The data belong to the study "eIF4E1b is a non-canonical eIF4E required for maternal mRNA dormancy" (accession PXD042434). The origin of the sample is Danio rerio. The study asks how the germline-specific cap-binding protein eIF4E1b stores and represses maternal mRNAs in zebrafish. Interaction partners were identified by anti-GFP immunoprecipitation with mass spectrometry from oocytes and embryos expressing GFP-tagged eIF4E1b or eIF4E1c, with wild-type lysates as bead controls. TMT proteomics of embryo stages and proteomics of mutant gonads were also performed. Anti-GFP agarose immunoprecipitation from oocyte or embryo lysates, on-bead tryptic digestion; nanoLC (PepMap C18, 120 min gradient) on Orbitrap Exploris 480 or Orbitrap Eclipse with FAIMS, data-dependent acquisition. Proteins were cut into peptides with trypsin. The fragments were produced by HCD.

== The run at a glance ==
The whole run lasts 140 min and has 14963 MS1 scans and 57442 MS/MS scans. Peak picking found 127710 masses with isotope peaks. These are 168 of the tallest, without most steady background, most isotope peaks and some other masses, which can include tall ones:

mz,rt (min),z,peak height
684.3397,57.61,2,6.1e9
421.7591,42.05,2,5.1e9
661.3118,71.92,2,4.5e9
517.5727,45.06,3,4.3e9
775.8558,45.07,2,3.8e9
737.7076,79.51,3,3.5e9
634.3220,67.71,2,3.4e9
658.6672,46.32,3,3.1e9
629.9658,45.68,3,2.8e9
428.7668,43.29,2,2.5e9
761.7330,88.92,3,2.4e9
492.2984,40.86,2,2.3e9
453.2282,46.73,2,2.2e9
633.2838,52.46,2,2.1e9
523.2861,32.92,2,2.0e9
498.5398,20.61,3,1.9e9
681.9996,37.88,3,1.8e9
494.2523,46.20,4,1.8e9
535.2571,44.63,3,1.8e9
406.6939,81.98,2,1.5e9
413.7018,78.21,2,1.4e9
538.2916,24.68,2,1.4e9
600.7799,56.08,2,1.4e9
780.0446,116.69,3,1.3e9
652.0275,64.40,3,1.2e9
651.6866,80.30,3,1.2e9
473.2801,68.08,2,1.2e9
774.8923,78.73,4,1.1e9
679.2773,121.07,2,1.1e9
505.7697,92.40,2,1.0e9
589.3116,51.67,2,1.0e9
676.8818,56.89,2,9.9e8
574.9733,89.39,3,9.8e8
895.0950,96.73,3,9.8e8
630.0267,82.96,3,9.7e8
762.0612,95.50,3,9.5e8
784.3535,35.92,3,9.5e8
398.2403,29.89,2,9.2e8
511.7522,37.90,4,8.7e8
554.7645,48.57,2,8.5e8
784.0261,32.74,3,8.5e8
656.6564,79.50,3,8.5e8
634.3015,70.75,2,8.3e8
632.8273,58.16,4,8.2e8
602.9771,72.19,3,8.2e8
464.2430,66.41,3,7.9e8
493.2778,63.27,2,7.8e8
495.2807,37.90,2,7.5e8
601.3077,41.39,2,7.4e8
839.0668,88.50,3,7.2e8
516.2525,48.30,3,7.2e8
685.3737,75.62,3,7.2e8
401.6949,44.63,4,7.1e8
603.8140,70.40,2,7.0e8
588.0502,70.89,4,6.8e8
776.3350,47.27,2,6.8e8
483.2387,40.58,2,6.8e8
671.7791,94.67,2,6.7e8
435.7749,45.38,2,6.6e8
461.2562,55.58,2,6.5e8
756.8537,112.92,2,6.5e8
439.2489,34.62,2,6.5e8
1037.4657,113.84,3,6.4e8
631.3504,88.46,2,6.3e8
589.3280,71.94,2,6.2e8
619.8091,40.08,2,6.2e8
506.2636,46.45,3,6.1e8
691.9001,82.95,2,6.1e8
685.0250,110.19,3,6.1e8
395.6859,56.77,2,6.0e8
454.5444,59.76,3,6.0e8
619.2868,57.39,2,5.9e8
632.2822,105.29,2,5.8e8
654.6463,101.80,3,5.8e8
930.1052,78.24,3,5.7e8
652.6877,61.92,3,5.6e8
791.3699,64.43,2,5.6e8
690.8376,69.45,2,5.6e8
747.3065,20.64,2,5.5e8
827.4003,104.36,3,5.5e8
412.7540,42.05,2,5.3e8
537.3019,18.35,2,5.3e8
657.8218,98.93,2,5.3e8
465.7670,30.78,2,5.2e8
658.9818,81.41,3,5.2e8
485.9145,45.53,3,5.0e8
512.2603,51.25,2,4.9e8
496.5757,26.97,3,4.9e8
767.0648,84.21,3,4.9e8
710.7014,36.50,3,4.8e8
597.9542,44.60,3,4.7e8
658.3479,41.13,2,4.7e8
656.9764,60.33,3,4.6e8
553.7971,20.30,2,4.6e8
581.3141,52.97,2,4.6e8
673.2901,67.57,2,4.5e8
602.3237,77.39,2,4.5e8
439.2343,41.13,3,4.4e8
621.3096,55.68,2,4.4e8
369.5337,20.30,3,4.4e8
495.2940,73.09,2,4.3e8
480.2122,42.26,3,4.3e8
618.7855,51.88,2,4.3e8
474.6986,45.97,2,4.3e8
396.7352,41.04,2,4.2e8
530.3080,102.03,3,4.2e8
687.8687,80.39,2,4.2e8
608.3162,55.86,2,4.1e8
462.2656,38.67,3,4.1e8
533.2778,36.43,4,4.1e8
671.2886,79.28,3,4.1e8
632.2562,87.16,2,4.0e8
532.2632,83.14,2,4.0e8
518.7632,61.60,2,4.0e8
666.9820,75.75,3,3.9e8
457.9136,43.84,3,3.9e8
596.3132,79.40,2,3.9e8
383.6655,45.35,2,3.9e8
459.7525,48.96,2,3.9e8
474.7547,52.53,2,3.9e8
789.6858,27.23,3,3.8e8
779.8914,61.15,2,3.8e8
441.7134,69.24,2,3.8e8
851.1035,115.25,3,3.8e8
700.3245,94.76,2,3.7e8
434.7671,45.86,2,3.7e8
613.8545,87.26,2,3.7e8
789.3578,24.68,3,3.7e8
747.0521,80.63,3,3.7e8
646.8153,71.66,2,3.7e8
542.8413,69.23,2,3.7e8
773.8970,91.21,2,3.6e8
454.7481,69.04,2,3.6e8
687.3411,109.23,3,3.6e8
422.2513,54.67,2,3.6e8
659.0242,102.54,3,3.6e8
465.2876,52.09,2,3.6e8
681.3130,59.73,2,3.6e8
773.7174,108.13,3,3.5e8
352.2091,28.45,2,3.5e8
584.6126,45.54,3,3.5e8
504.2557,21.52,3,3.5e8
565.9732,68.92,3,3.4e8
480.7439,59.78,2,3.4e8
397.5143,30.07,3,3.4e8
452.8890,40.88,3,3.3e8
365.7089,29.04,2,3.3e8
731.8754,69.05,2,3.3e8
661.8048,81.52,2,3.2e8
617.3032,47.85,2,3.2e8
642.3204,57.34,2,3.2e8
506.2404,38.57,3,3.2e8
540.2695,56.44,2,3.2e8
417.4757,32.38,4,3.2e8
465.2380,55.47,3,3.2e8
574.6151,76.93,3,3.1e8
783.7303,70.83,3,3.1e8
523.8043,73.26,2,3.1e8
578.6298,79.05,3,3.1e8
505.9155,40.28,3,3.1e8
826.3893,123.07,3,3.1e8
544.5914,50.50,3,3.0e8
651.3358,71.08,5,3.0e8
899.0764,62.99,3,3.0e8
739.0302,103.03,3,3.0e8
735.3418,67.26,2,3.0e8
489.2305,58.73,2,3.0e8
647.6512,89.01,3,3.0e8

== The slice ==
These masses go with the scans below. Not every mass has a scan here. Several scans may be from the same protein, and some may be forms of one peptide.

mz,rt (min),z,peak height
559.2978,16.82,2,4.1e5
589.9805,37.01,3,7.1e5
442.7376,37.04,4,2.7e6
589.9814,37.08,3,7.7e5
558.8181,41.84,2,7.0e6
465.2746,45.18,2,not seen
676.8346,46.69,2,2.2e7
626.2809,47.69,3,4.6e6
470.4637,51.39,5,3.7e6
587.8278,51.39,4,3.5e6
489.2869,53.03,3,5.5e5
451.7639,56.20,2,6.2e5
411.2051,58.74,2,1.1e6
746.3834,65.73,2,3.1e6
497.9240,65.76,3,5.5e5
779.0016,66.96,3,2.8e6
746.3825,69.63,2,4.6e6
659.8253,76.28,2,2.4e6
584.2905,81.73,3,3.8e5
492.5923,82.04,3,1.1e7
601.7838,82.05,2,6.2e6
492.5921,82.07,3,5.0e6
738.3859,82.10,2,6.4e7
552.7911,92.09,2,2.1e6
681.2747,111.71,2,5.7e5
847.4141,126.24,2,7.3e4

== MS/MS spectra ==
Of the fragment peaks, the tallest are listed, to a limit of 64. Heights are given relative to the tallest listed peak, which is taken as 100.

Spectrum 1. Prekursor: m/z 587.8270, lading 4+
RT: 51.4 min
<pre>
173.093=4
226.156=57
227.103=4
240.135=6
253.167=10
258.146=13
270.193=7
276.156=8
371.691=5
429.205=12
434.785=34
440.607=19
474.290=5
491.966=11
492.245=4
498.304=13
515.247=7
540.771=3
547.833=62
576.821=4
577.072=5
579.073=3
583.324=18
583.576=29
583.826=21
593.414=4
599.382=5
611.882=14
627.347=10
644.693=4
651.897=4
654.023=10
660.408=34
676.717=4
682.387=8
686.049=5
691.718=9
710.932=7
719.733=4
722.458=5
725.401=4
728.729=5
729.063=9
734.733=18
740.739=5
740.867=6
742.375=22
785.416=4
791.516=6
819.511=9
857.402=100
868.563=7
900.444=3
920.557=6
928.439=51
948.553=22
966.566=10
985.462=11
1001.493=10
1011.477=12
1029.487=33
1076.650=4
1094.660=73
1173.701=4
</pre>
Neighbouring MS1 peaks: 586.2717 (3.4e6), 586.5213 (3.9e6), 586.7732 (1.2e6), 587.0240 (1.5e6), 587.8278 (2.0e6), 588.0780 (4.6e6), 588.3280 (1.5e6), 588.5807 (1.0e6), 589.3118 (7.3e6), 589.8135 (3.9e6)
Leading candidate: IRVEEDDATPKPEIRPLIEK (99%)
From: Amino acid transporter (slc1a5, D7RVS2)
Matched peaks:
- 173.093: int AT
- 226.156: int PK
- 227.103: int PE
- 253.167: b2-NH3
- 258.146: y2-H2O
- 270.193: b2
- 276.156: y2
- 371.691: b6(2+)
- 429.205: b7(2+)
- 434.785: y7(2+)
- 440.607: y11(3+)
- 474.290: y12(3+)
- 498.304: b4
- 515.247: b9(2+)
- 547.833: y9(2+)
- 583.324: p-H2O(4+)
- 583.576: p-NH3(4+)
- 583.826: p-NH3(4+) iso1
- 599.382: y5
- 611.882: y10(2+)
- 627.347: b5
- 651.897: y11-NH3(2+)
- 654.023: b17(3+)
- 660.408: y11(2+)
- 691.718: b18(3+)
- 710.932: y12(2+)
- 734.733: b19(3+)
- 740.867: b13(2+)
- 742.375: b6
- 857.402: b7
- 868.563: y7
- 900.444: a8
- 928.439: b8
- 1001.493: a9
- 1011.477: b9-H2O
- 1029.487: b9
- 1076.650: y9-H2O
- 1094.660: y9

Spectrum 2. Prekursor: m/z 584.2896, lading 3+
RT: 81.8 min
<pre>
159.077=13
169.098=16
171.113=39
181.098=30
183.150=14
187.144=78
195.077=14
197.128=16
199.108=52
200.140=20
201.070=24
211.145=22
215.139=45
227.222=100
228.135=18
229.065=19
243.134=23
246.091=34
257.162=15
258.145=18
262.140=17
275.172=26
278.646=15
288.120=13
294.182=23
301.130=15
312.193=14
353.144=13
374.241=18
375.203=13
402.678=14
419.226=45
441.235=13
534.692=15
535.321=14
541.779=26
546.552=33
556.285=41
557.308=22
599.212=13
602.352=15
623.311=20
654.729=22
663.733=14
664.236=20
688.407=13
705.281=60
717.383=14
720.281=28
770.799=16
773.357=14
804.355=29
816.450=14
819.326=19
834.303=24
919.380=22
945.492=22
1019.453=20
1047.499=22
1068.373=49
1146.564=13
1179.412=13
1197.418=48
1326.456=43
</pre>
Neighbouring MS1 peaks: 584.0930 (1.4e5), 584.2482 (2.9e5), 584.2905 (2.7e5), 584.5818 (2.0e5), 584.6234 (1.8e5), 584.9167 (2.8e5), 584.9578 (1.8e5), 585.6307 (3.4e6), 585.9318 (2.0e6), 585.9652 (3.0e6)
Leading candidate: MNLFYHEVDLDVQK (90%)
From: ATP-dependent RNA helicase TDRD12 isoform X1 (tdrd12, A0AC58IZ85)
Matched peaks:
- 229.065: b2-NH3
- 246.091: b2
- 257.162: y2-H2O
- 258.145: y2-NH3
- 275.172: y2
- 374.241: y3
- 541.779: y9(2+)
- 602.352: y5
- 623.311: y10(2+)
- 717.383: y6
- 816.450: y7
- 945.492: y8

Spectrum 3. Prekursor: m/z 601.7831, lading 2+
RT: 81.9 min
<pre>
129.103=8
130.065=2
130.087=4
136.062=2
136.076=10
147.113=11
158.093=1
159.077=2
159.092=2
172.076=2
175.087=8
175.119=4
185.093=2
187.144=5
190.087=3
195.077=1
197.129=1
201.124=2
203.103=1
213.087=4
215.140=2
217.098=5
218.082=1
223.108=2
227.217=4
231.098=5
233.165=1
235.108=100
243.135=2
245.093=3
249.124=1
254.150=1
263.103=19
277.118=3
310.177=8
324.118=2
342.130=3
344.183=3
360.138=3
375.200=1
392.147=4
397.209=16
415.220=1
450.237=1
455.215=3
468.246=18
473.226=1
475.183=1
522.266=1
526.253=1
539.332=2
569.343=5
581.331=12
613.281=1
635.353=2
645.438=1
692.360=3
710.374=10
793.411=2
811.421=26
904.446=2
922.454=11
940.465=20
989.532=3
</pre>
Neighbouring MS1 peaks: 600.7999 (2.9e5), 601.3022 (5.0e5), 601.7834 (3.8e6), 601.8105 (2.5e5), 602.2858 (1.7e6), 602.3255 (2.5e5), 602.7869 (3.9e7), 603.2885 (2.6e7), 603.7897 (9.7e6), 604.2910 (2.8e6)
Leading candidate: DFETEIASYK (99%)
From: Eukaryotic translation initiation factor 3 subunit C (eif3c, Q6PFQ2)
Matched peaks:
- 129.103: y1-H2O
- 130.087: y1-NH3
- 136.076: Y immonium
- 147.113: y1
- 159.077: int AS
- 203.103: int ET-CO
- 213.087: int ET-H2O
- 215.140: int EI-CO
- 231.098: int ET
- 235.108: a2
- 243.135: int EI
- 245.093: b2-H2O
- 249.124: int FE-CO
- 263.103: b2
- 277.118: int FE
- 310.177: y2
- 342.130: int ETE-H2O
- 344.183: int TEI
- 360.138: int ETE
- 392.147: b3
- 397.209: y3
- 415.220: int TEIA
- 450.237: y4-H2O
- 468.246: y4
- 473.226: int ETEI
- 475.183: b4-H2O
- 581.331: y5
- 692.360: y6-H2O
- 710.374: y6
- 793.411: y7-H2O
- 811.421: y7
- 922.454: y8-H2O
- 940.465: y8

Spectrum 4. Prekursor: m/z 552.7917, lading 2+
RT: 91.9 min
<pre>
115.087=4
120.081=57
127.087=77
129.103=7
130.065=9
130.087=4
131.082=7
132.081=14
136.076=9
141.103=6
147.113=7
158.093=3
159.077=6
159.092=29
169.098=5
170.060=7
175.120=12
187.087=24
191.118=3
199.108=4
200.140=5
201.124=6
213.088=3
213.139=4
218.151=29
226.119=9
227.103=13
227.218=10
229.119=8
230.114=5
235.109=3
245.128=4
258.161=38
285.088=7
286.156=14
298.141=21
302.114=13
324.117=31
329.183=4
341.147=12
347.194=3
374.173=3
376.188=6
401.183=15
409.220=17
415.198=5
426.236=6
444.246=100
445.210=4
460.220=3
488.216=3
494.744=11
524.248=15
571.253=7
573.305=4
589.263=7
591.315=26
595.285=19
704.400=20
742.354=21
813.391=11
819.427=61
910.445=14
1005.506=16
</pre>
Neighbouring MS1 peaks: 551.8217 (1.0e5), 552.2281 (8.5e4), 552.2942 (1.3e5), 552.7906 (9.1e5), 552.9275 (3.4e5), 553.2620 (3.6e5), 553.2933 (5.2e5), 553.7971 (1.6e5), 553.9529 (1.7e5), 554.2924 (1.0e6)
Leading candidate: VWDLFPEAK (99%)
From: Eukaryotic translation initiation factor 3 subunit C (eif3c, Q6PFQ2)
Matched peaks:
- 120.081: F immonium
- 129.103: y1-H2O
- 130.087: y1-NH3
- 147.113: y1
- 159.092: W immonium
- 199.108: int PE-CO
- 200.140: y2-H2O
- 201.124: y2-NH3
- 218.151: y2
- 227.103: int PE
- 229.119: int DL
- 245.128: int FP
- 258.161: a2
- 286.156: b2
- 298.141: int PEA
- 302.114: int WD
- 329.183: y3-H2O
- 347.194: y3
- 374.173: int FPE
- 376.188: int DLF
- 401.183: b3
- 415.198: int WDL
- 426.236: y4-H2O
- 444.246: y4
- 445.210: int FPEA
- 494.744: y8-NH3(2+)
- 573.305: y5-H2O
- 591.315: y5
- 704.400: y6
- 819.427: y7
- 1005.506: y8
Looks chimeric with: GTPQDFTPAFADFSR/3 at m/z 552.93, with b2 159.077, y1 175.120, y3 409.220, y4 524.248, y5 595.285, y6 742.354, y7 813.391, y8 910.445

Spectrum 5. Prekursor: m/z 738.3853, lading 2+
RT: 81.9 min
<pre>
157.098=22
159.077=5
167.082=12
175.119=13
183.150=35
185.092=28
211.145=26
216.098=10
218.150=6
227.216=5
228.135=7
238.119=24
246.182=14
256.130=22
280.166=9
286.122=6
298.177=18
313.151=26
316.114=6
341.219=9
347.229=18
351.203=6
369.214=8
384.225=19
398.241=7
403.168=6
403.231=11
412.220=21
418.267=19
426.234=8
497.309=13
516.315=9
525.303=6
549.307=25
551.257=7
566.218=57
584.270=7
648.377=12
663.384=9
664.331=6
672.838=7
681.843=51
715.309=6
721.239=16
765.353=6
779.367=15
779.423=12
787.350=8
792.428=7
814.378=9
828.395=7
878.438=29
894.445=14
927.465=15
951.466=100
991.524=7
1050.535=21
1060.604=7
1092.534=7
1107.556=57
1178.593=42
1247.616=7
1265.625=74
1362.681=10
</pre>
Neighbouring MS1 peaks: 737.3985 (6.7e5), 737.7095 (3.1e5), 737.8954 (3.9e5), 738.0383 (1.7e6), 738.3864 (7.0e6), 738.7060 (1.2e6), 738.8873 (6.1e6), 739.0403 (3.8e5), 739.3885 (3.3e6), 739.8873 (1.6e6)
Leading candidate: LPSAGVGDMVMATVK (99%)
From: Large ribosomal subunit protein uL14 (rpl23, Q6PC14)
Matched peaks:
- 157.098: int GV
- 159.077: int SA
- 167.082: int PS-H2O
- 183.150: a2
- 185.092: int PS
- 211.145: b2
- 216.098: int SAG
- 228.135: int AGV
- 238.119: int PSA-H2O
- 246.182: y2
- 256.130: int PSA
- 280.166: b3-H2O
- 298.177: b3
- 313.151: int PSAG
- 341.219: a4
- 347.229: y3
- 351.203: b4-H2O
- 369.214: b4
- 398.241: a5
- 403.168: int VGDM
- 412.220: int PSAGV
- 418.267: y4
- 426.234: b5
- 497.309: a6
- 525.303: b6
- 549.307: y5
- 648.377: y6
- 672.838: y14-H2O(2+)
- 681.843: y14(2+)
- 779.423: y7
- 828.395: b9
- 894.445: y8
- 927.465: b10
- 951.466: y9
- 1050.535: y10
- 1107.556: y11
- 1178.593: y12
- 1247.616: y13-H2O
- 1265.625: y13
- 1362.681: y14
Looks chimeric with: LGEHNIDVLEGNEQFINAAK/3 at m/z 737.71, with y2 218.150, y4 403.231, y5 516.315, b5 551.257, y6 663.384, b7 779.367, b8 878.438, b9 991.524

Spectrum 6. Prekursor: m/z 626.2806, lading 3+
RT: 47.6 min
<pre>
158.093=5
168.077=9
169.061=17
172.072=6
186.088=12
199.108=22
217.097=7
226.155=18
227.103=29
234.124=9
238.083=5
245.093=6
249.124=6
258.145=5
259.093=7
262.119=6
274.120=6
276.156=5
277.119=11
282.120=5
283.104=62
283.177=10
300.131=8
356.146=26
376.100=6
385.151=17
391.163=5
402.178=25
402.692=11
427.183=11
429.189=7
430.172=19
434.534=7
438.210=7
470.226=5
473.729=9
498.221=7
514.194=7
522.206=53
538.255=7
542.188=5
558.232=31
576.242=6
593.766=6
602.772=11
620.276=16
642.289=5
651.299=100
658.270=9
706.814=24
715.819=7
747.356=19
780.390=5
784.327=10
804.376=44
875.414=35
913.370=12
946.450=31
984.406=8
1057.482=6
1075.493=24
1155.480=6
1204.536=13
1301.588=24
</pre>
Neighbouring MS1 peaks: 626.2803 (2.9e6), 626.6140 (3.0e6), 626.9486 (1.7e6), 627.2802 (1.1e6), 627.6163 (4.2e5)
Leading candidate: QGNFEPEEAAGPKPC[+45.9877]EK (90%)
From: Amino acid transporter (slc1a5, D7RVS2)
Matched peaks:
- 158.093: a2
- 168.077: b2-H2O
- 169.061: b2-NH3
- 172.072: int GN
- 186.088: b2
- 199.108: int EP-CO
- 226.155: int PK
- 227.103: int EP
- 234.124: int NF-CO
- 249.124: int FE-CO
- 258.145: y2-H2O
- 259.093: int EE
- 262.119: int NF
- 276.156: y2
- 277.119: int FE
- 282.120: b3-H2O
- 283.104: b3-NH3
- 283.177: int GPK
- 300.131: b3
- 356.146: int EPE
- 376.100: int PC[+45.9877]E
- 391.163: int NFE
- 402.692: y7(2+)
- 427.183: int PEEA
- 429.189: b4-H2O
- 430.172: b4-NH3
- 438.210: y8(2+)
- 473.729: y9(2+)
- 498.221: int PEEAA
- 522.206: y4
- 538.255: y10(2+)
- 558.232: b5-H2O
- 576.242: b5
- 593.766: y11-H2O(2+)
- 602.772: y11(2+)
- 620.276: p-H2O(3+)
- 642.289: y12-H2O(2+)
- 651.299: y12(2+)
- 706.814: y13-H2O(2+)
- 715.819: y13(2+)
- 747.356: y6
- 784.327: b7-H2O
- 804.376: y7
- 875.414: y8
- 913.370: b8-H2O
- 946.450: y9
- 984.406: b9-H2O
- 1057.482: y10-H2O
- 1075.493: y10
- 1204.536: y11
- 1301.588: y12

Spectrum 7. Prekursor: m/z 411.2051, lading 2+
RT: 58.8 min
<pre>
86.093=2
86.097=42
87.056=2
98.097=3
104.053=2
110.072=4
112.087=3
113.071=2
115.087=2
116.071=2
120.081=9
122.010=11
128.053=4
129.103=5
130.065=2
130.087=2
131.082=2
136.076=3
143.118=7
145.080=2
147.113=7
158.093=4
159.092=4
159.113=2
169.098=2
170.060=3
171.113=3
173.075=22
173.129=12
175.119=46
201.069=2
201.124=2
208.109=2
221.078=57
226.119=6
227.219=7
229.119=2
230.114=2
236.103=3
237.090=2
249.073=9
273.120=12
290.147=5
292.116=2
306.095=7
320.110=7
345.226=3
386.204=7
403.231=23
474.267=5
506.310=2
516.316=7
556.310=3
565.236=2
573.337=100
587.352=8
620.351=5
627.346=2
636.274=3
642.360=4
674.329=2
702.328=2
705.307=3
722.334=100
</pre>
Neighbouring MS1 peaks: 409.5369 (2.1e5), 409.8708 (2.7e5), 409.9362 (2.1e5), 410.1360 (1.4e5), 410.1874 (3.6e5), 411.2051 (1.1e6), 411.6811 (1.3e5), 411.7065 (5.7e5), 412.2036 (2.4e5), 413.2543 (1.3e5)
Leading candidate: VC[+45.9877]GIIDR (90%)
From: Eukaryotic translation initiation factor 3 subunit C (eif3c, Q6PFQ2)
Matched peaks:
- 86.097: L/I immonium
- 112.087: R-NH3 immonium
- 143.118: int GI-CO
- 158.093: y1-NH3
- 171.113: int GI
- 175.119: y1
- 201.124: int ID-CO
- 221.078: a2
- 229.119: int ID
- 249.073: b2
- 273.120: y2-NH3
- 290.147: y2
- 306.095: b3
- 320.110: int C[+45.9877]GI
- 386.204: y3-NH3
- 403.231: y3
- 516.316: y4
- 556.310: y5-NH3
- 573.337: y5
- 705.307: y6-NH3
- 722.334: y6

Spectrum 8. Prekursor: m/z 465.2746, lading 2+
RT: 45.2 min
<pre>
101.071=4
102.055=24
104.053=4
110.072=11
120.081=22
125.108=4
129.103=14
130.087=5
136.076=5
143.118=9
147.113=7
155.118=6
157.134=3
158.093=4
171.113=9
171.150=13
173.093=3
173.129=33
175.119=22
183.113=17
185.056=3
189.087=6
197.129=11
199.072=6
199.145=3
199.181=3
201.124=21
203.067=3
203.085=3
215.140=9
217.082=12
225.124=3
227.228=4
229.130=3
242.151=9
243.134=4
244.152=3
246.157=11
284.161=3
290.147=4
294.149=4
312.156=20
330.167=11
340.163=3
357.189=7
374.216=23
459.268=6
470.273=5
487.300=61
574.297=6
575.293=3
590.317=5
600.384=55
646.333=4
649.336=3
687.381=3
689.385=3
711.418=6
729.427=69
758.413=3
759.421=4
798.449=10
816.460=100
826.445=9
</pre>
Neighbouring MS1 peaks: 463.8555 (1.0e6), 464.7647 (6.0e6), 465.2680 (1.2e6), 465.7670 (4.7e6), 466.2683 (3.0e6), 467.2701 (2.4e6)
Leading candidate: LSEILQAR (99%)
From: Eukaryotic translation initiation factor 3 subunit C (eif3c, Q6PFQ2)
Matched peaks:
- 101.071: Q immonium
- 102.055: E immonium
- 158.093: y1-NH3
- 173.129: a2
- 175.119: y1
- 183.113: b2-H2O
- 189.087: int SE-CO
- 199.072: int SE-H2O
- 201.124: b2
- 215.140: int EI-CO
- 217.082: int SE
- 225.124: int EI-H2O
- 229.130: y2-NH3
- 242.151: int LQ
- 243.134: int EI
- 244.152: y4(2+)
- 246.157: y2
- 312.156: b3-H2O
- 330.167: b3
- 357.189: y3-NH3
- 374.216: y3
- 470.273: y4-NH3
- 487.300: y4
- 600.384: y5
- 711.418: y6-H2O
- 729.427: y6
- 798.449: y7-H2O
- 816.460: y7

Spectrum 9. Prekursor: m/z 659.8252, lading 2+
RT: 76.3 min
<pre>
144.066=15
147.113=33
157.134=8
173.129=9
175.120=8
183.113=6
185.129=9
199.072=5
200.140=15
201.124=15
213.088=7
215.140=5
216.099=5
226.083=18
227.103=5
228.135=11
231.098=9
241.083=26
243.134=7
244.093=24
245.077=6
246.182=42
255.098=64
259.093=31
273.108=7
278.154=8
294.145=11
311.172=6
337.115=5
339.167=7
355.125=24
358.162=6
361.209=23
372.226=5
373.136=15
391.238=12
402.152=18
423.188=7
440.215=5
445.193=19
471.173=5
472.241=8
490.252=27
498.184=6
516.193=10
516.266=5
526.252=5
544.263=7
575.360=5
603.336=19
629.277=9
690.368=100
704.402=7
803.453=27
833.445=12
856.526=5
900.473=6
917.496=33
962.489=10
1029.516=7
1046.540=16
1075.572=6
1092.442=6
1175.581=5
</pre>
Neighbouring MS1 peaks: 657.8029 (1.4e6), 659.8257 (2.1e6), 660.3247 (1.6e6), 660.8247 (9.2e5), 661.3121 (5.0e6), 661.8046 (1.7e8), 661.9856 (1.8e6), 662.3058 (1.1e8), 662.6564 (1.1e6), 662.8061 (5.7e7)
Leading candidate: [Acetyl]-TEENISIEDVK (99%)
From: Amino acid transporter (slc1a5, D7RVS2)
Matched peaks:
- 144.066: b1
- 147.113: y1
- 173.129: int IS-CO
- 183.113: int IS-H2O
- 200.140: int NI-CO
- 201.124: int IS
- 215.140: int IE-CO
- 228.135: int NI
- 231.098: int EE-CO
- 241.083: int EE-H2O
- 243.134: int IE
- 245.077: int ED
- 246.182: y2
- 255.098: b2-H2O
- 259.093: int EE
- 273.108: b2
- 355.125: int EEN-H2O
- 358.162: int IED
- 361.209: y3
- 373.136: int EEN
- 402.152: b3
- 445.193: int SIED
- 472.241: y4-H2O
- 490.252: y4
- 498.184: b4-H2O
- 516.193: b4
- 603.336: y5
- 629.277: b5
- 690.368: y6
- 803.453: y7
- 900.473: y8-NH3
- 917.496: y8
- 1029.516: y9-NH3
- 1046.540: y9
- 1175.581: y10
Looks chimeric with: ENLEEEAILMK/2 at m/z 659.83, with b2 244.093, y2 278.154, y3 391.238, y5 575.360, y6 704.402, y7 833.445, y8 962.489, y9 1075.572

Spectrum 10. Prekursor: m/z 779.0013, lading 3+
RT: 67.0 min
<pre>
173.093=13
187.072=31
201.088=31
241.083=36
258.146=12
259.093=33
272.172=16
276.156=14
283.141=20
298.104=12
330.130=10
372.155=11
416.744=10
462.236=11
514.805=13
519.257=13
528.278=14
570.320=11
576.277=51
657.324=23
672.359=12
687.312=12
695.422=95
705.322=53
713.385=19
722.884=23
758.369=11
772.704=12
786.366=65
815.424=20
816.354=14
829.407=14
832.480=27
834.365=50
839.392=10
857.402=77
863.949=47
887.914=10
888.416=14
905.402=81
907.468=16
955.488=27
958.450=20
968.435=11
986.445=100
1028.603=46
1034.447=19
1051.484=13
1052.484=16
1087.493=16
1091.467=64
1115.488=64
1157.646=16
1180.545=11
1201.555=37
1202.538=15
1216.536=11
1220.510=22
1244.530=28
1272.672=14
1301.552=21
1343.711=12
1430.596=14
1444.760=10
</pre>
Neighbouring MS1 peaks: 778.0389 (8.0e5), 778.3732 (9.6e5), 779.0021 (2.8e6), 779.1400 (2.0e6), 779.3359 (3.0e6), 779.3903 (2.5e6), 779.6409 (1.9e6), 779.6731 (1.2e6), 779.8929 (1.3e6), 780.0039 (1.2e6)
Leading candidate: ERIEEEAEEEGEAEEGGWEK (99%)
From: Eukaryotic translation initiation factor 3 subunit C (eif3c, Q6PFQ2)
Matched peaks:
- 173.093: int EA-CO
- 187.072: int EG
- 201.088: int EA
- 241.083: int EE-H2O
- 258.146: y2-H2O
- 259.093: int EE
- 276.156: y2
- 330.130: int EEA
- 462.236: y3
- 519.257: y4
- 528.278: b4
- 576.277: y5
- 657.324: b5
- 687.312: y6-H2O
- 705.322: y6
- 758.369: a6
- 786.366: b6
- 816.354: y7-H2O
- 829.407: a7
- 834.365: y7
- 839.392: b7-H2O
- 857.402: b7
- 905.402: y8
- 958.450: a8
- 968.435: b8-H2O
- 986.445: b8
- 1034.447: y9
- 1087.493: a9
- 1091.467: y10
- 1115.488: b9
- 1216.536: a10
- 1220.510: y11
- 1244.530: b10
- 1301.552: b11
- 1430.596: b12
Looks chimeric with: KINDLEGGQMDVSPGQTADEPVHPVNIPR/4 at m/z 779.14, with y2 272.172, y6 695.422, b6 713.385, y7 832.480, b9 955.488, y9 1028.603, y10 1157.646, b11 1201.555, y11 1272.672, y12 1343.711, y13 1444.760

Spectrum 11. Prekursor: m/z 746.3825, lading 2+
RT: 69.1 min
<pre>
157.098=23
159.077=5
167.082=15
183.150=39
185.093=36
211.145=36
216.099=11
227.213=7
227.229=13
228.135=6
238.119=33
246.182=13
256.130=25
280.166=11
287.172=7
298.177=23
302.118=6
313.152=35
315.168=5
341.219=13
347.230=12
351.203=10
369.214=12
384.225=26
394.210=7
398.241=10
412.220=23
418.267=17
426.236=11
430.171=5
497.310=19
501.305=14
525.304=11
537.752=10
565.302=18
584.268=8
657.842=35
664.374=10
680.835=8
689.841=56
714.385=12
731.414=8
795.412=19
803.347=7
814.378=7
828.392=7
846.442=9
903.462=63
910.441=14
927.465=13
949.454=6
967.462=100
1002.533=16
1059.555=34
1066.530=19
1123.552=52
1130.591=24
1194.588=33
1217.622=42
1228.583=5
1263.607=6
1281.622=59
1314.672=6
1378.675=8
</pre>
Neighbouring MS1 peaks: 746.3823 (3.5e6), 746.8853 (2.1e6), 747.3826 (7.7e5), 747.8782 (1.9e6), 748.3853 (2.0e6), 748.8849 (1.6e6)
Against scan 5, this peptide measures about 15.99 Da heavier. The peaks in common include scan 5's b4, b5, b6, b9, b10, y2, y3 and y4. Moved by the same mass: that scan's y5 to 565.302, y6 to 664.374, y7 to 795.412, y8 to 910.441, y9 to 967.462.
Leading candidate: LPSAGVGDMVM[Oxidation]ATVK (99%)
From: Large ribosomal subunit protein uL14 (rpl23, Q6PC14)
Matched peaks:
- 157.098: int GV
- 159.077: int SA
- 167.082: int PS-H2O
- 183.150: a2
- 185.093: int PS
- 211.145: b2
- 216.099: int SAG
- 228.135: int AGV
- 238.119: int PSA-H2O
- 246.182: y2
- 256.130: int PSA
- 280.166: b3-H2O
- 298.177: b3
- 313.152: int PSAG
- 315.168: int SAGV
- 341.219: a4
- 347.230: y3
- 351.203: b4-H2O
- 369.214: b4
- 398.241: a5
- 412.220: int PSAGV
- 418.267: y4
- 426.236: b5
- 497.310: a6
- 501.305: y5-CH4SO
- 525.304: b6
- 565.302: y5
- 657.842: y14-CH4SO(2+)
- 664.374: y6
- 680.835: y14-H2O(2+)
- 689.841: y14(2+)
- 714.385: p-CH4SO(2+)
- 731.414: y7-CH4SO
- 795.412: y7
- 828.392: b9
- 846.442: y8-CH4SO
- 903.462: y9-CH4SO
- 910.441: y8
- 927.465: b10
- 949.454: y9-H2O
- 967.462: y9
- 1002.533: y10-CH4SO
- 1059.555: y11-CH4SO
- 1066.530: y10
- 1123.552: y11
- 1130.591: y12-CH4SO
- 1194.588: y12
- 1217.622: y13-CH4SO
- 1228.583: b13-H2O
- 1263.607: y13-H2O
- 1281.622: y13
- 1314.672: y14-CH4SO
- 1378.675: y14

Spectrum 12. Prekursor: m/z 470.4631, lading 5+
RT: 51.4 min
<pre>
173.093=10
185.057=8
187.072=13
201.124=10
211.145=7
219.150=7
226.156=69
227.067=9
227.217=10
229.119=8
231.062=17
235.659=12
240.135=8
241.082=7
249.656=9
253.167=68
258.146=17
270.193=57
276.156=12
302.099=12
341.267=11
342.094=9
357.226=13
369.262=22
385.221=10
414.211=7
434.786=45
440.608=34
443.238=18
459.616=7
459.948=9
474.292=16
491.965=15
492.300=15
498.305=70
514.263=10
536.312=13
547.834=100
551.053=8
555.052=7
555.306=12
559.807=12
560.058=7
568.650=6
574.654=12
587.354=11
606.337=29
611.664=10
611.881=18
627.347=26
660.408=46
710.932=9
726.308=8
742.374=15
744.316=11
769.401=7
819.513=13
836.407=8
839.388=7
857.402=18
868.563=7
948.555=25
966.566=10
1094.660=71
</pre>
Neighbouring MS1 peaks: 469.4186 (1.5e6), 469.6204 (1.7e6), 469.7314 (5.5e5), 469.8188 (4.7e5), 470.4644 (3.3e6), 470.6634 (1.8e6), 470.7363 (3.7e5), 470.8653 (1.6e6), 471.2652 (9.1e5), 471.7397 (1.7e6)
Same neutral mass as scan 1, at another charge and at about the same time. Shared peaks include that scan's y7(2+), y9, y9(2+), y10(2+), y11(2+), y11(3+), y12(2+) and y12(3+).
Leading candidate: IRVEEDDATPKPEIRPLIEK (99%)
From: Amino acid transporter (slc1a5, D7RVS2)
Matched peaks:
- 173.093: int AT
- 187.072: int DA
- 201.124: int VE-CO
- 211.145: int PL
- 226.156: int PK
- 229.119: int VE
- 231.062: int DD
- 249.656: b4(2+)
- 253.167: b2-NH3
- 258.146: y2-H2O
- 270.193: b2
- 276.156: y2
- 302.099: int DDA
- 341.267: a3
- 369.262: b3
- 385.221: int RVE
- 434.786: y7(2+)
- 440.608: y11(3+)
- 474.292: y12(3+)
- 498.305: b4
- 514.263: int RVEE
- 536.312: y14(3+)
- 547.834: y9(2+)
- 574.654: y15(3+)
- 611.881: y10(2+)
- 627.347: b5
- 660.408: y11(2+)
- 710.932: y12(2+)
- 742.374: b6
- 839.388: b7-H2O
- 857.402: b7
- 868.563: y7
- 1094.660: y9

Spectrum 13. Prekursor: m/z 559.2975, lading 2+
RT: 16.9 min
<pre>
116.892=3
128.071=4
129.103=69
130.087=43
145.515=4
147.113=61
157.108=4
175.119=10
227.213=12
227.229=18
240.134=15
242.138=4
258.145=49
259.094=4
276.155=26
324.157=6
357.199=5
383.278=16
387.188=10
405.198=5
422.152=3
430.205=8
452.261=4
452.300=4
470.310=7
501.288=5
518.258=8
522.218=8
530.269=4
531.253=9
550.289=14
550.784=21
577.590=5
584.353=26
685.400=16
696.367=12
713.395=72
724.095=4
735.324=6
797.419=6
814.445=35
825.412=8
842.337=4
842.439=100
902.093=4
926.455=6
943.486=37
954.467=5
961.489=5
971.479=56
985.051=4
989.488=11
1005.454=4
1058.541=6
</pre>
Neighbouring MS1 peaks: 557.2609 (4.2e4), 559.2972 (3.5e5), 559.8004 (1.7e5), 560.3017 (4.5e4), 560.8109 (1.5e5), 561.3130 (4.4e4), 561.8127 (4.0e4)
Leading candidate: RLLSNEEEK (99%)
From: Cyclin-G-associated kinase isoform X1 (gak, A0ACD6B7L2)
Matched peaks:
- 129.103: y1-H2O
- 130.087: y1-NH3
- 147.113: y1
- 258.145: y2-H2O
- 259.094: int EE
- 276.155: y2
- 357.199: b6(2+)
- 383.278: b3
- 387.188: y3-H2O
- 405.198: y3
- 452.300: b4-H2O
- 470.310: b4
- 550.289: p-H2O(2+)
- 550.784: p-NH3(2+)
- 584.353: b5
- 685.400: a6
- 696.367: b6-NH3
- 713.395: b6
- 735.324: y6
- 814.445: a7
- 825.412: b7-NH3
- 842.439: b7
- 943.486: y8-H2O
- 961.489: y8
- 971.479: b8

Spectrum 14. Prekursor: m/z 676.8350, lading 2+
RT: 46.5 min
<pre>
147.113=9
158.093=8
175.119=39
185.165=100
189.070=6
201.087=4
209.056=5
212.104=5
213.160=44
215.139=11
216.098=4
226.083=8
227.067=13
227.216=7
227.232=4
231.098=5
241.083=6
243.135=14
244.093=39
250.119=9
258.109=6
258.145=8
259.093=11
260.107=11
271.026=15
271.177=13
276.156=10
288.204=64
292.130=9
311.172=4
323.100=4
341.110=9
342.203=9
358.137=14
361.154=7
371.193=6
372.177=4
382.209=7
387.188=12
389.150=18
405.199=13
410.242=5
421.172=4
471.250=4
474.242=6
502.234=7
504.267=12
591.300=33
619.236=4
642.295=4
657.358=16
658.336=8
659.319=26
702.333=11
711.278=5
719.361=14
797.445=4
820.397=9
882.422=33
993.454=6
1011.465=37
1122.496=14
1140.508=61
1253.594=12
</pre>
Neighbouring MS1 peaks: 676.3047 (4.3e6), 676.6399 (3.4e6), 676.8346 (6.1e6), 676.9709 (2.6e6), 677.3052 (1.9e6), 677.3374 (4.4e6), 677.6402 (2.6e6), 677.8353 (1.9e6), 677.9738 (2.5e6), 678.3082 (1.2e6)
Leading candidate: VLEEYQSVEEK (99%)
From: Tropomyosin alpha-1 chain isoform X18 (tpm1, A0AB32TJD6)
Matched peaks:
- 147.113: y1
- 185.165: a2
- 213.160: b2
- 215.139: int LE-CO
- 216.098: int QS
- 231.098: int EE-CO
- 241.083: int EE-H2O
- 243.135: int LE
- 258.145: y2-H2O
- 259.093: int EE
- 276.156: y2
- 292.130: int YQ
- 342.203: b3
- 372.177: int LEE
- 387.188: y3-H2O
- 405.199: y3
- 421.172: int EYQ
- 471.250: b4
- 504.267: y4
- 591.300: y5
- 702.333: y6-NH3
- 719.361: y6
- 882.422: y7
- 993.454: y8-H2O
- 1011.465: y8
- 1122.496: y9-H2O
- 1140.508: y9
- 1253.594: y10

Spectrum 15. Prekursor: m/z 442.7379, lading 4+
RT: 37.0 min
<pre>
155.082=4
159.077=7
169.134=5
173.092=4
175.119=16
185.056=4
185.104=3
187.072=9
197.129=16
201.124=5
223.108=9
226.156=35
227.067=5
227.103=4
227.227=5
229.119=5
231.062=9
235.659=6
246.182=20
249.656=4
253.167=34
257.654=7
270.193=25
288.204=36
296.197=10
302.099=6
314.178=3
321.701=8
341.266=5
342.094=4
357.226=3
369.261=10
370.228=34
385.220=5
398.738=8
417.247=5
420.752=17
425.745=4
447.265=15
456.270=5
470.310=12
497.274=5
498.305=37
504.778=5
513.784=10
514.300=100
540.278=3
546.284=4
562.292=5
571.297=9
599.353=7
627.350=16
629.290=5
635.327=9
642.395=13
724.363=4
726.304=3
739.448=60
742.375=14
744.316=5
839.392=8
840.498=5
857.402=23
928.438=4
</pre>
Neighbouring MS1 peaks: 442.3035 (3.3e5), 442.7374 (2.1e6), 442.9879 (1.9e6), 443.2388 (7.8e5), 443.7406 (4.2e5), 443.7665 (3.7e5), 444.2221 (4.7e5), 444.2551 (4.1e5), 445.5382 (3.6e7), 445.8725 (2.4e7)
Relative to scan 1, this peptide measures about 580.36 Da lighter. Shared peaks include that scan's b2, b4, b5, b6, b7 and b8. Moved by the same mass, divided by the ion's charge: scan 1's y7 to 288.204 (y2 here), y9 to 514.300 (y4 here), y9(2+) to 257.654 (y4(2+) here), y10(2+) to 321.701 (y5(2+) here), y11(2+) to 370.228 (y6(2+) here).
Leading candidate: IRVEEDDATPKPEIR (99%)
From: Amino acid transporter (slc1a5, D7RVS2)
Matched peaks:
- 155.082: int AT-H2O
- 159.077: int DA-CO
- 173.092: int AT
- 175.119: y1
- 187.072: int DA
- 201.124: int VE-CO
- 226.156: int PK
- 227.103: int PE
- 229.119: int VE
- 231.062: int DD
- 249.656: b4(2+)
- 253.167: b2-NH3
- 257.654: y4(2+)
- 270.193: b2
- 288.204: y2
- 302.099: int DDA
- 314.178: b5(2+)
- 321.701: y5(2+)
- 341.266: a3
- 369.261: b3
- 370.228: y6(2+)
- 385.220: int RVE
- 417.247: y3
- 420.752: y7(2+)
- 447.265: y8-H2O(2+)
- 456.270: y8(2+)
- 470.310: a4
- 497.274: y4-NH3
- 498.305: b4
- 504.778: y9-H2O(2+)
- 513.784: y9(2+)
- 514.300: y4
- 562.292: y10-H2O(2+)
- 571.297: y10(2+)
- 599.353: a5
- 627.350: b5
- 642.395: y5
- 724.363: b6-H2O
- 739.448: y6
- 742.375: b6
- 839.392: b7-H2O
- 840.498: y7
- 857.402: b7
- 928.438: b8

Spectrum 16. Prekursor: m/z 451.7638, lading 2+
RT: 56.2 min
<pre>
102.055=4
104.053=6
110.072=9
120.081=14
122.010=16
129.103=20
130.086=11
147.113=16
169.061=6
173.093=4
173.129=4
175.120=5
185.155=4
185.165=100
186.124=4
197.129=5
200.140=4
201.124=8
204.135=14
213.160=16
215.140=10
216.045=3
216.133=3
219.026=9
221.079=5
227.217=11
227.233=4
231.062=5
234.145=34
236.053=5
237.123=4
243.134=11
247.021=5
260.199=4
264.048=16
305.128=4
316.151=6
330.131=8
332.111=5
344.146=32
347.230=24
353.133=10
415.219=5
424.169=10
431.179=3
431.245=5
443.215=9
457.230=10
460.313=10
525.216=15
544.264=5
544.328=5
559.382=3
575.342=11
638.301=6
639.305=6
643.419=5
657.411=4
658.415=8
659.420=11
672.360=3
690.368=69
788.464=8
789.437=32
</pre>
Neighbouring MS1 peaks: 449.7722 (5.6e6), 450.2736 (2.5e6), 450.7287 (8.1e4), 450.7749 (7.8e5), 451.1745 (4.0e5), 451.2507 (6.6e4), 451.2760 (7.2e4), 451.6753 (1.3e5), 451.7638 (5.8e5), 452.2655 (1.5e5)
Leading candidate: LVDDILSK (99%)
From: Ras-related protein Rab-12 (rab12, Q502Q0)
Matched peaks:
- 129.103: y1-H2O
- 130.086: y1-NH3
- 147.113: y1
- 173.129: int LS-CO
- 185.165: a2
- 201.124: int LS
- 213.160: b2
- 216.133: y2-H2O
- 231.062: int DD
- 234.145: y2
- 330.131: int VDD
- 344.146: int DDI
- 347.230: y3
- 415.219: a4
- 443.215: b4
- 457.230: int DDIL
- 460.313: y4
- 575.342: y5
- 672.360: y6-H2O
- 690.368: y6
- 789.437: y7

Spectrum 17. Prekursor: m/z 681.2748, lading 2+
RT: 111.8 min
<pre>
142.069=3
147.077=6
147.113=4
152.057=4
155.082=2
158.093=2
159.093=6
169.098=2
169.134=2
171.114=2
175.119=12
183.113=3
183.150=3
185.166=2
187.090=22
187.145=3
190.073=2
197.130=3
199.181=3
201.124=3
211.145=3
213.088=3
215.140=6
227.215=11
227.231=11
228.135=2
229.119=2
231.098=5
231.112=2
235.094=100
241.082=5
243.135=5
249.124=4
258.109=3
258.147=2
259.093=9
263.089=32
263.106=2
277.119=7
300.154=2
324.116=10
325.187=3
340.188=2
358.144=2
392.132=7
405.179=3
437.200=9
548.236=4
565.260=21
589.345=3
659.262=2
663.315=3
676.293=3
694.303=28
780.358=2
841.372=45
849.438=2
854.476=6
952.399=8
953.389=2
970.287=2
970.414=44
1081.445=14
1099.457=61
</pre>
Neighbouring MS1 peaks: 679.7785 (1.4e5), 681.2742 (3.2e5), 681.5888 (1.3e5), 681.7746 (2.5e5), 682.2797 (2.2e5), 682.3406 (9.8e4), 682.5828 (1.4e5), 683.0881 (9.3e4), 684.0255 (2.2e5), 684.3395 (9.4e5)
Leading candidate: C[+45.9877]LEEFEQLC[+45.9877]R (90%)
From: Eukaryotic translation initiation factor 3 subunit C (eif3c, Q6PFQ2)
Matched peaks:
- 158.093: y1-NH3
- 175.119: y1
- 215.140: int LE-CO
- 231.098: int EE-CO
- 235.094: a2
- 241.082: int EE-H2O
- 243.135: int LE
- 249.124: int EF-CO
- 258.109: int EQ
- 259.093: int EE
- 263.089: b2
- 277.119: int EF
- 324.116: y2
- 392.132: b3
- 405.179: int FEQ
- 437.200: y3
- 548.236: y4-NH3
- 565.260: y4
- 676.293: y5-H2O
- 694.303: y5
- 841.372: y6
- 952.399: y7-H2O
- 953.389: y7-NH3
- 970.414: y7
- 1081.445: y8-H2O
- 1099.457: y8

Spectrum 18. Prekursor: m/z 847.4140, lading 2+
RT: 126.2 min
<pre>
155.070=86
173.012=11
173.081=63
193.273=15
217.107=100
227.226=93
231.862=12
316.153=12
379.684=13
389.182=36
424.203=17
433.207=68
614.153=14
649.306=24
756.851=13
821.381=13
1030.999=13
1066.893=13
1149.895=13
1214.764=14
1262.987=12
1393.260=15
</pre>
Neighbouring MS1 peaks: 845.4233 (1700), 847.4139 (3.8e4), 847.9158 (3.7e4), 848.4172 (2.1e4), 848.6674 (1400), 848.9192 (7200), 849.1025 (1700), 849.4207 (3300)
Leading candidate: none found

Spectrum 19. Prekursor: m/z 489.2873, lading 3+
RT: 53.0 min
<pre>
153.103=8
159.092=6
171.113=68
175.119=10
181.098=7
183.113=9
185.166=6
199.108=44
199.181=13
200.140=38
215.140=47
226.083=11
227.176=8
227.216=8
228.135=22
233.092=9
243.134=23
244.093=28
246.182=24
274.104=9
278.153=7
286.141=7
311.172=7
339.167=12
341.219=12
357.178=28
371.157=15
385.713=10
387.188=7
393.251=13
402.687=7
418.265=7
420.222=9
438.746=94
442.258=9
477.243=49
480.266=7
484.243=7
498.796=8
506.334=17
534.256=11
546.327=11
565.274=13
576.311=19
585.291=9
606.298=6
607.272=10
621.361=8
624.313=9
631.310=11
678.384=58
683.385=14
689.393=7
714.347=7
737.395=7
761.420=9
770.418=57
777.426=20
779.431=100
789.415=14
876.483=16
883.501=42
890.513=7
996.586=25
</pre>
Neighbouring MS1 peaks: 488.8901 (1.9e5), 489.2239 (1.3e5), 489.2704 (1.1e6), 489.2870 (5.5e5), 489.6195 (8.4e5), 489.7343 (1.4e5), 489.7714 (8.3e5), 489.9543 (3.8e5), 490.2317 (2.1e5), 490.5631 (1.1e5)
Leading candidate: IENLLISHQGTIK (99%)
From: Cyclin-G-associated kinase isoform X1 (gak, A0ACD6B7L2)
Matched peaks:
- 215.140: a2
- 243.134: b2
- 339.167: b3-H2O
- 341.219: int NLL
- 357.178: b3
- 385.713: y7(2+)
- 418.265: y4
- 442.258: y8(2+)
- 498.796: y9(2+)
- 546.327: y5
- 683.385: y6
- 770.418: y7
- 883.501: y8
- 996.586: y9
Looks chimeric with: TPTGDLFVK/2 at m/z 489.27, with b2 199.108, y2 246.182, y3 393.251, y4 506.334, b6 585.291, y5 621.361, y6 678.384, y7 779.431, y8 876.483

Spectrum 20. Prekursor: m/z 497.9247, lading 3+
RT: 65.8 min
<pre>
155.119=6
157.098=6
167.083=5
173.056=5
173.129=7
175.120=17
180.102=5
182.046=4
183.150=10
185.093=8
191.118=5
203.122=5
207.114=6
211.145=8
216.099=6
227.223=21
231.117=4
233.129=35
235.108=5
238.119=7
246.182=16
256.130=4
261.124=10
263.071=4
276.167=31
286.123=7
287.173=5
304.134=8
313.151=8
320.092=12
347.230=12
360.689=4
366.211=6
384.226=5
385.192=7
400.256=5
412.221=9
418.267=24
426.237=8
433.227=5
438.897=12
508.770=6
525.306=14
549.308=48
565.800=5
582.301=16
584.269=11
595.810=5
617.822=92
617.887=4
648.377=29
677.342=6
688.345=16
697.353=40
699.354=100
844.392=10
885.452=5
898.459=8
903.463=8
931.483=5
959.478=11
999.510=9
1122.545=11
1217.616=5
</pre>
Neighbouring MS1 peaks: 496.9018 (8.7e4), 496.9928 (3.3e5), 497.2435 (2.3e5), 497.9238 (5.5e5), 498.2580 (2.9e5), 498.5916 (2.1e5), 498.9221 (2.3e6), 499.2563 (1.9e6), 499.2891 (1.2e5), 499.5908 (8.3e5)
Same neutral mass as scan 11, in a different charge state, but 3 min earlier. A modification may sit on another residue here, which would move the fragments between the two sites. The peaks in common include scan 11's b2, b5, b6, y2, y3 and y4.
Leading candidate: LPSAGVGDM[Oxidation]VMATVK (99%)
From: Large ribosomal subunit protein uL14 (rpl23, Q6PC14)
Matched peaks:
- 183.150: a2
- 211.145: b2
- 216.099: int SAG
- 238.119: int PSA-H2O
- 246.182: y2
- 256.130: int PSA
- 286.123: int MAT-H2O
- 304.134: int MAT
- 313.151: int PSAG
- 320.092: int GDM[Oxidation]
- 347.230: y3
- 400.256: y4-H2O
- 412.221: int PSAGV
- 418.267: y4
- 426.237: b5
- 525.306: b6
- 549.308: y5
- 648.377: y6
- 697.353: b8
- 844.392: b9
- 903.463: y9-CH4SO
- 1217.616: y13-CH4SO

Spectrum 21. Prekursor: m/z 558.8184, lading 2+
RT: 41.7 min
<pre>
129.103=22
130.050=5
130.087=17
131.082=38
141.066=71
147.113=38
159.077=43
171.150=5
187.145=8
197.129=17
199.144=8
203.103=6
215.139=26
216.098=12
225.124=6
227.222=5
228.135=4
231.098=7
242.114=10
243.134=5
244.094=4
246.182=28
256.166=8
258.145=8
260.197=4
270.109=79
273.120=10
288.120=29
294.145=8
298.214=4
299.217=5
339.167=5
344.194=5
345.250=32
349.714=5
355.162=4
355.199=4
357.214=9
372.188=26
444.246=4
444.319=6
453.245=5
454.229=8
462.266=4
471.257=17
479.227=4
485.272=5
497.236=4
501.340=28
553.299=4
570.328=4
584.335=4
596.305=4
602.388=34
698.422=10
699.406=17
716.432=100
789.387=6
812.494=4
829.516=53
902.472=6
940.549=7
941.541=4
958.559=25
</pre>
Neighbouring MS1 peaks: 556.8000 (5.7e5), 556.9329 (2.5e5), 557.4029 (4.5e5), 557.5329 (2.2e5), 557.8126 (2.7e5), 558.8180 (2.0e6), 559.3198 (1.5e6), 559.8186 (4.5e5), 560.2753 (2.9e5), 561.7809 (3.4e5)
Leading candidate: GTEINTGVVVK (99%)
From: Eukaryotic translation initiation factor 3 subunit C (eif3c, Q6PFQ2)
Matched peaks:
- 129.103: y1-H2O
- 130.087: y1-NH3
- 131.082: a2
- 141.066: b2-H2O
- 147.113: y1
- 159.077: b2
- 171.150: int VV-CO
- 199.144: int VV
- 203.103: int TE-CO
- 215.139: int EI-CO
- 216.098: int NT
- 225.124: int EI-H2O
- 228.135: int IN
- 231.098: int TE
- 243.134: int EI
- 246.182: y2
- 256.166: int GVV
- 258.145: int TGV
- 270.109: b3-H2O
- 273.120: int NTG
- 288.120: b3
- 298.214: int VVV
- 345.250: y3
- 349.714: y7-H2O(2+)
- 357.214: int TGVV
- 372.188: int NTGV
- 444.319: y4
- 497.236: b5-H2O
- 501.340: y5
- 602.388: y6
- 698.422: y7-H2O
- 699.406: y7-NH3
- 716.432: y7
- 812.494: y8-NH3
- 829.516: y8
- 940.549: y9-H2O
- 941.541: y9-NH3
- 958.559: y9

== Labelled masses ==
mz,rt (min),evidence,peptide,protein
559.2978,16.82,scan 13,RLLSNEEEK,gak
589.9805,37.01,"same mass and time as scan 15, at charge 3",IRVEEDDATPKPEIR,slc1a5
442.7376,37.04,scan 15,IRVEEDDATPKPEIR,slc1a5
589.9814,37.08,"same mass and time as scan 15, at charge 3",IRVEEDDATPKPEIR,slc1a5
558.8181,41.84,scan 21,GTEINTGVVVK,eif3c
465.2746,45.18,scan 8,LSEILQAR,eif3c
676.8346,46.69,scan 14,VLEEYQSVEEK,tpm1
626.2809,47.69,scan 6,QGNFEPEEAAGPKPC[+45.9877]EK,slc1a5
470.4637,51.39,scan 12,IRVEEDDATPKPEIRPLIEK,slc1a5
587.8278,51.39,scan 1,IRVEEDDATPKPEIRPLIEK,slc1a5
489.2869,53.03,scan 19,IENLLISHQGTIK,gak
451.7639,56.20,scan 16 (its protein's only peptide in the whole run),LVDDILSK,rab12 (rests on one peptide)
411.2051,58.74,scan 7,VC[+45.9877]GIIDR,eif3c
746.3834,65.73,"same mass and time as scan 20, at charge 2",LPSAGVGDM[Oxidation]VMATVK,rpl23
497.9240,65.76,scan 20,LPSAGVGDM[Oxidation]VMATVK,rpl23
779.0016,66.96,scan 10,ERIEEEAEEEGEAEEGGWEK,eif3c
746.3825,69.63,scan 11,LPSAGVGDMVM[Oxidation]ATVK,rpl23
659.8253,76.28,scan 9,[Acetyl]-TEENISIEDVK,slc1a5
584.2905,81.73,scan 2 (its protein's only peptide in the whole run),MNLFYHEVDLDVQK,tdrd12 (rests on one peptide)
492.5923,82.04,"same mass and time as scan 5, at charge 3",LPSAGVGDMVMATVK,rpl23
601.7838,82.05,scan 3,DFETEIASYK,eif3c
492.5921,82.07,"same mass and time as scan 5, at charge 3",LPSAGVGDMVMATVK,rpl23
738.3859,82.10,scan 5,LPSAGVGDMVMATVK,rpl23
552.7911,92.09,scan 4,VWDLFPEAK,eif3c
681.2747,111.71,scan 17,C[+45.9877]LEEFEQLC[+45.9877]R,eif3c
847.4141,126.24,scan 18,not assigned,-

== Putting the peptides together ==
- Scans 1, 6, 9, 12 and 15: 4 peptides of Amino acid transporter (slc1a5, D7RVS2). These scans cover residues 2-12 and 499-535 of its 539 residues.
- Scans 3, 4, 7, 8, 10, 17 and 21: 7 peptides of Eukaryotic translation initiation factor 3 subunit C (eif3c, Q6PFQ2). These scans cover residues 79-88, 151-160, 284-303, 321-331, 333-340, 479-485 and 764-772 of its 926 residues.
- Scans 13 and 19: 2 peptides of Cyclin-G-associated kinase isoform X1 (gak, A0ACD6B7L2). These scans cover residues 70-78 and 176-188 of its 1278 residues.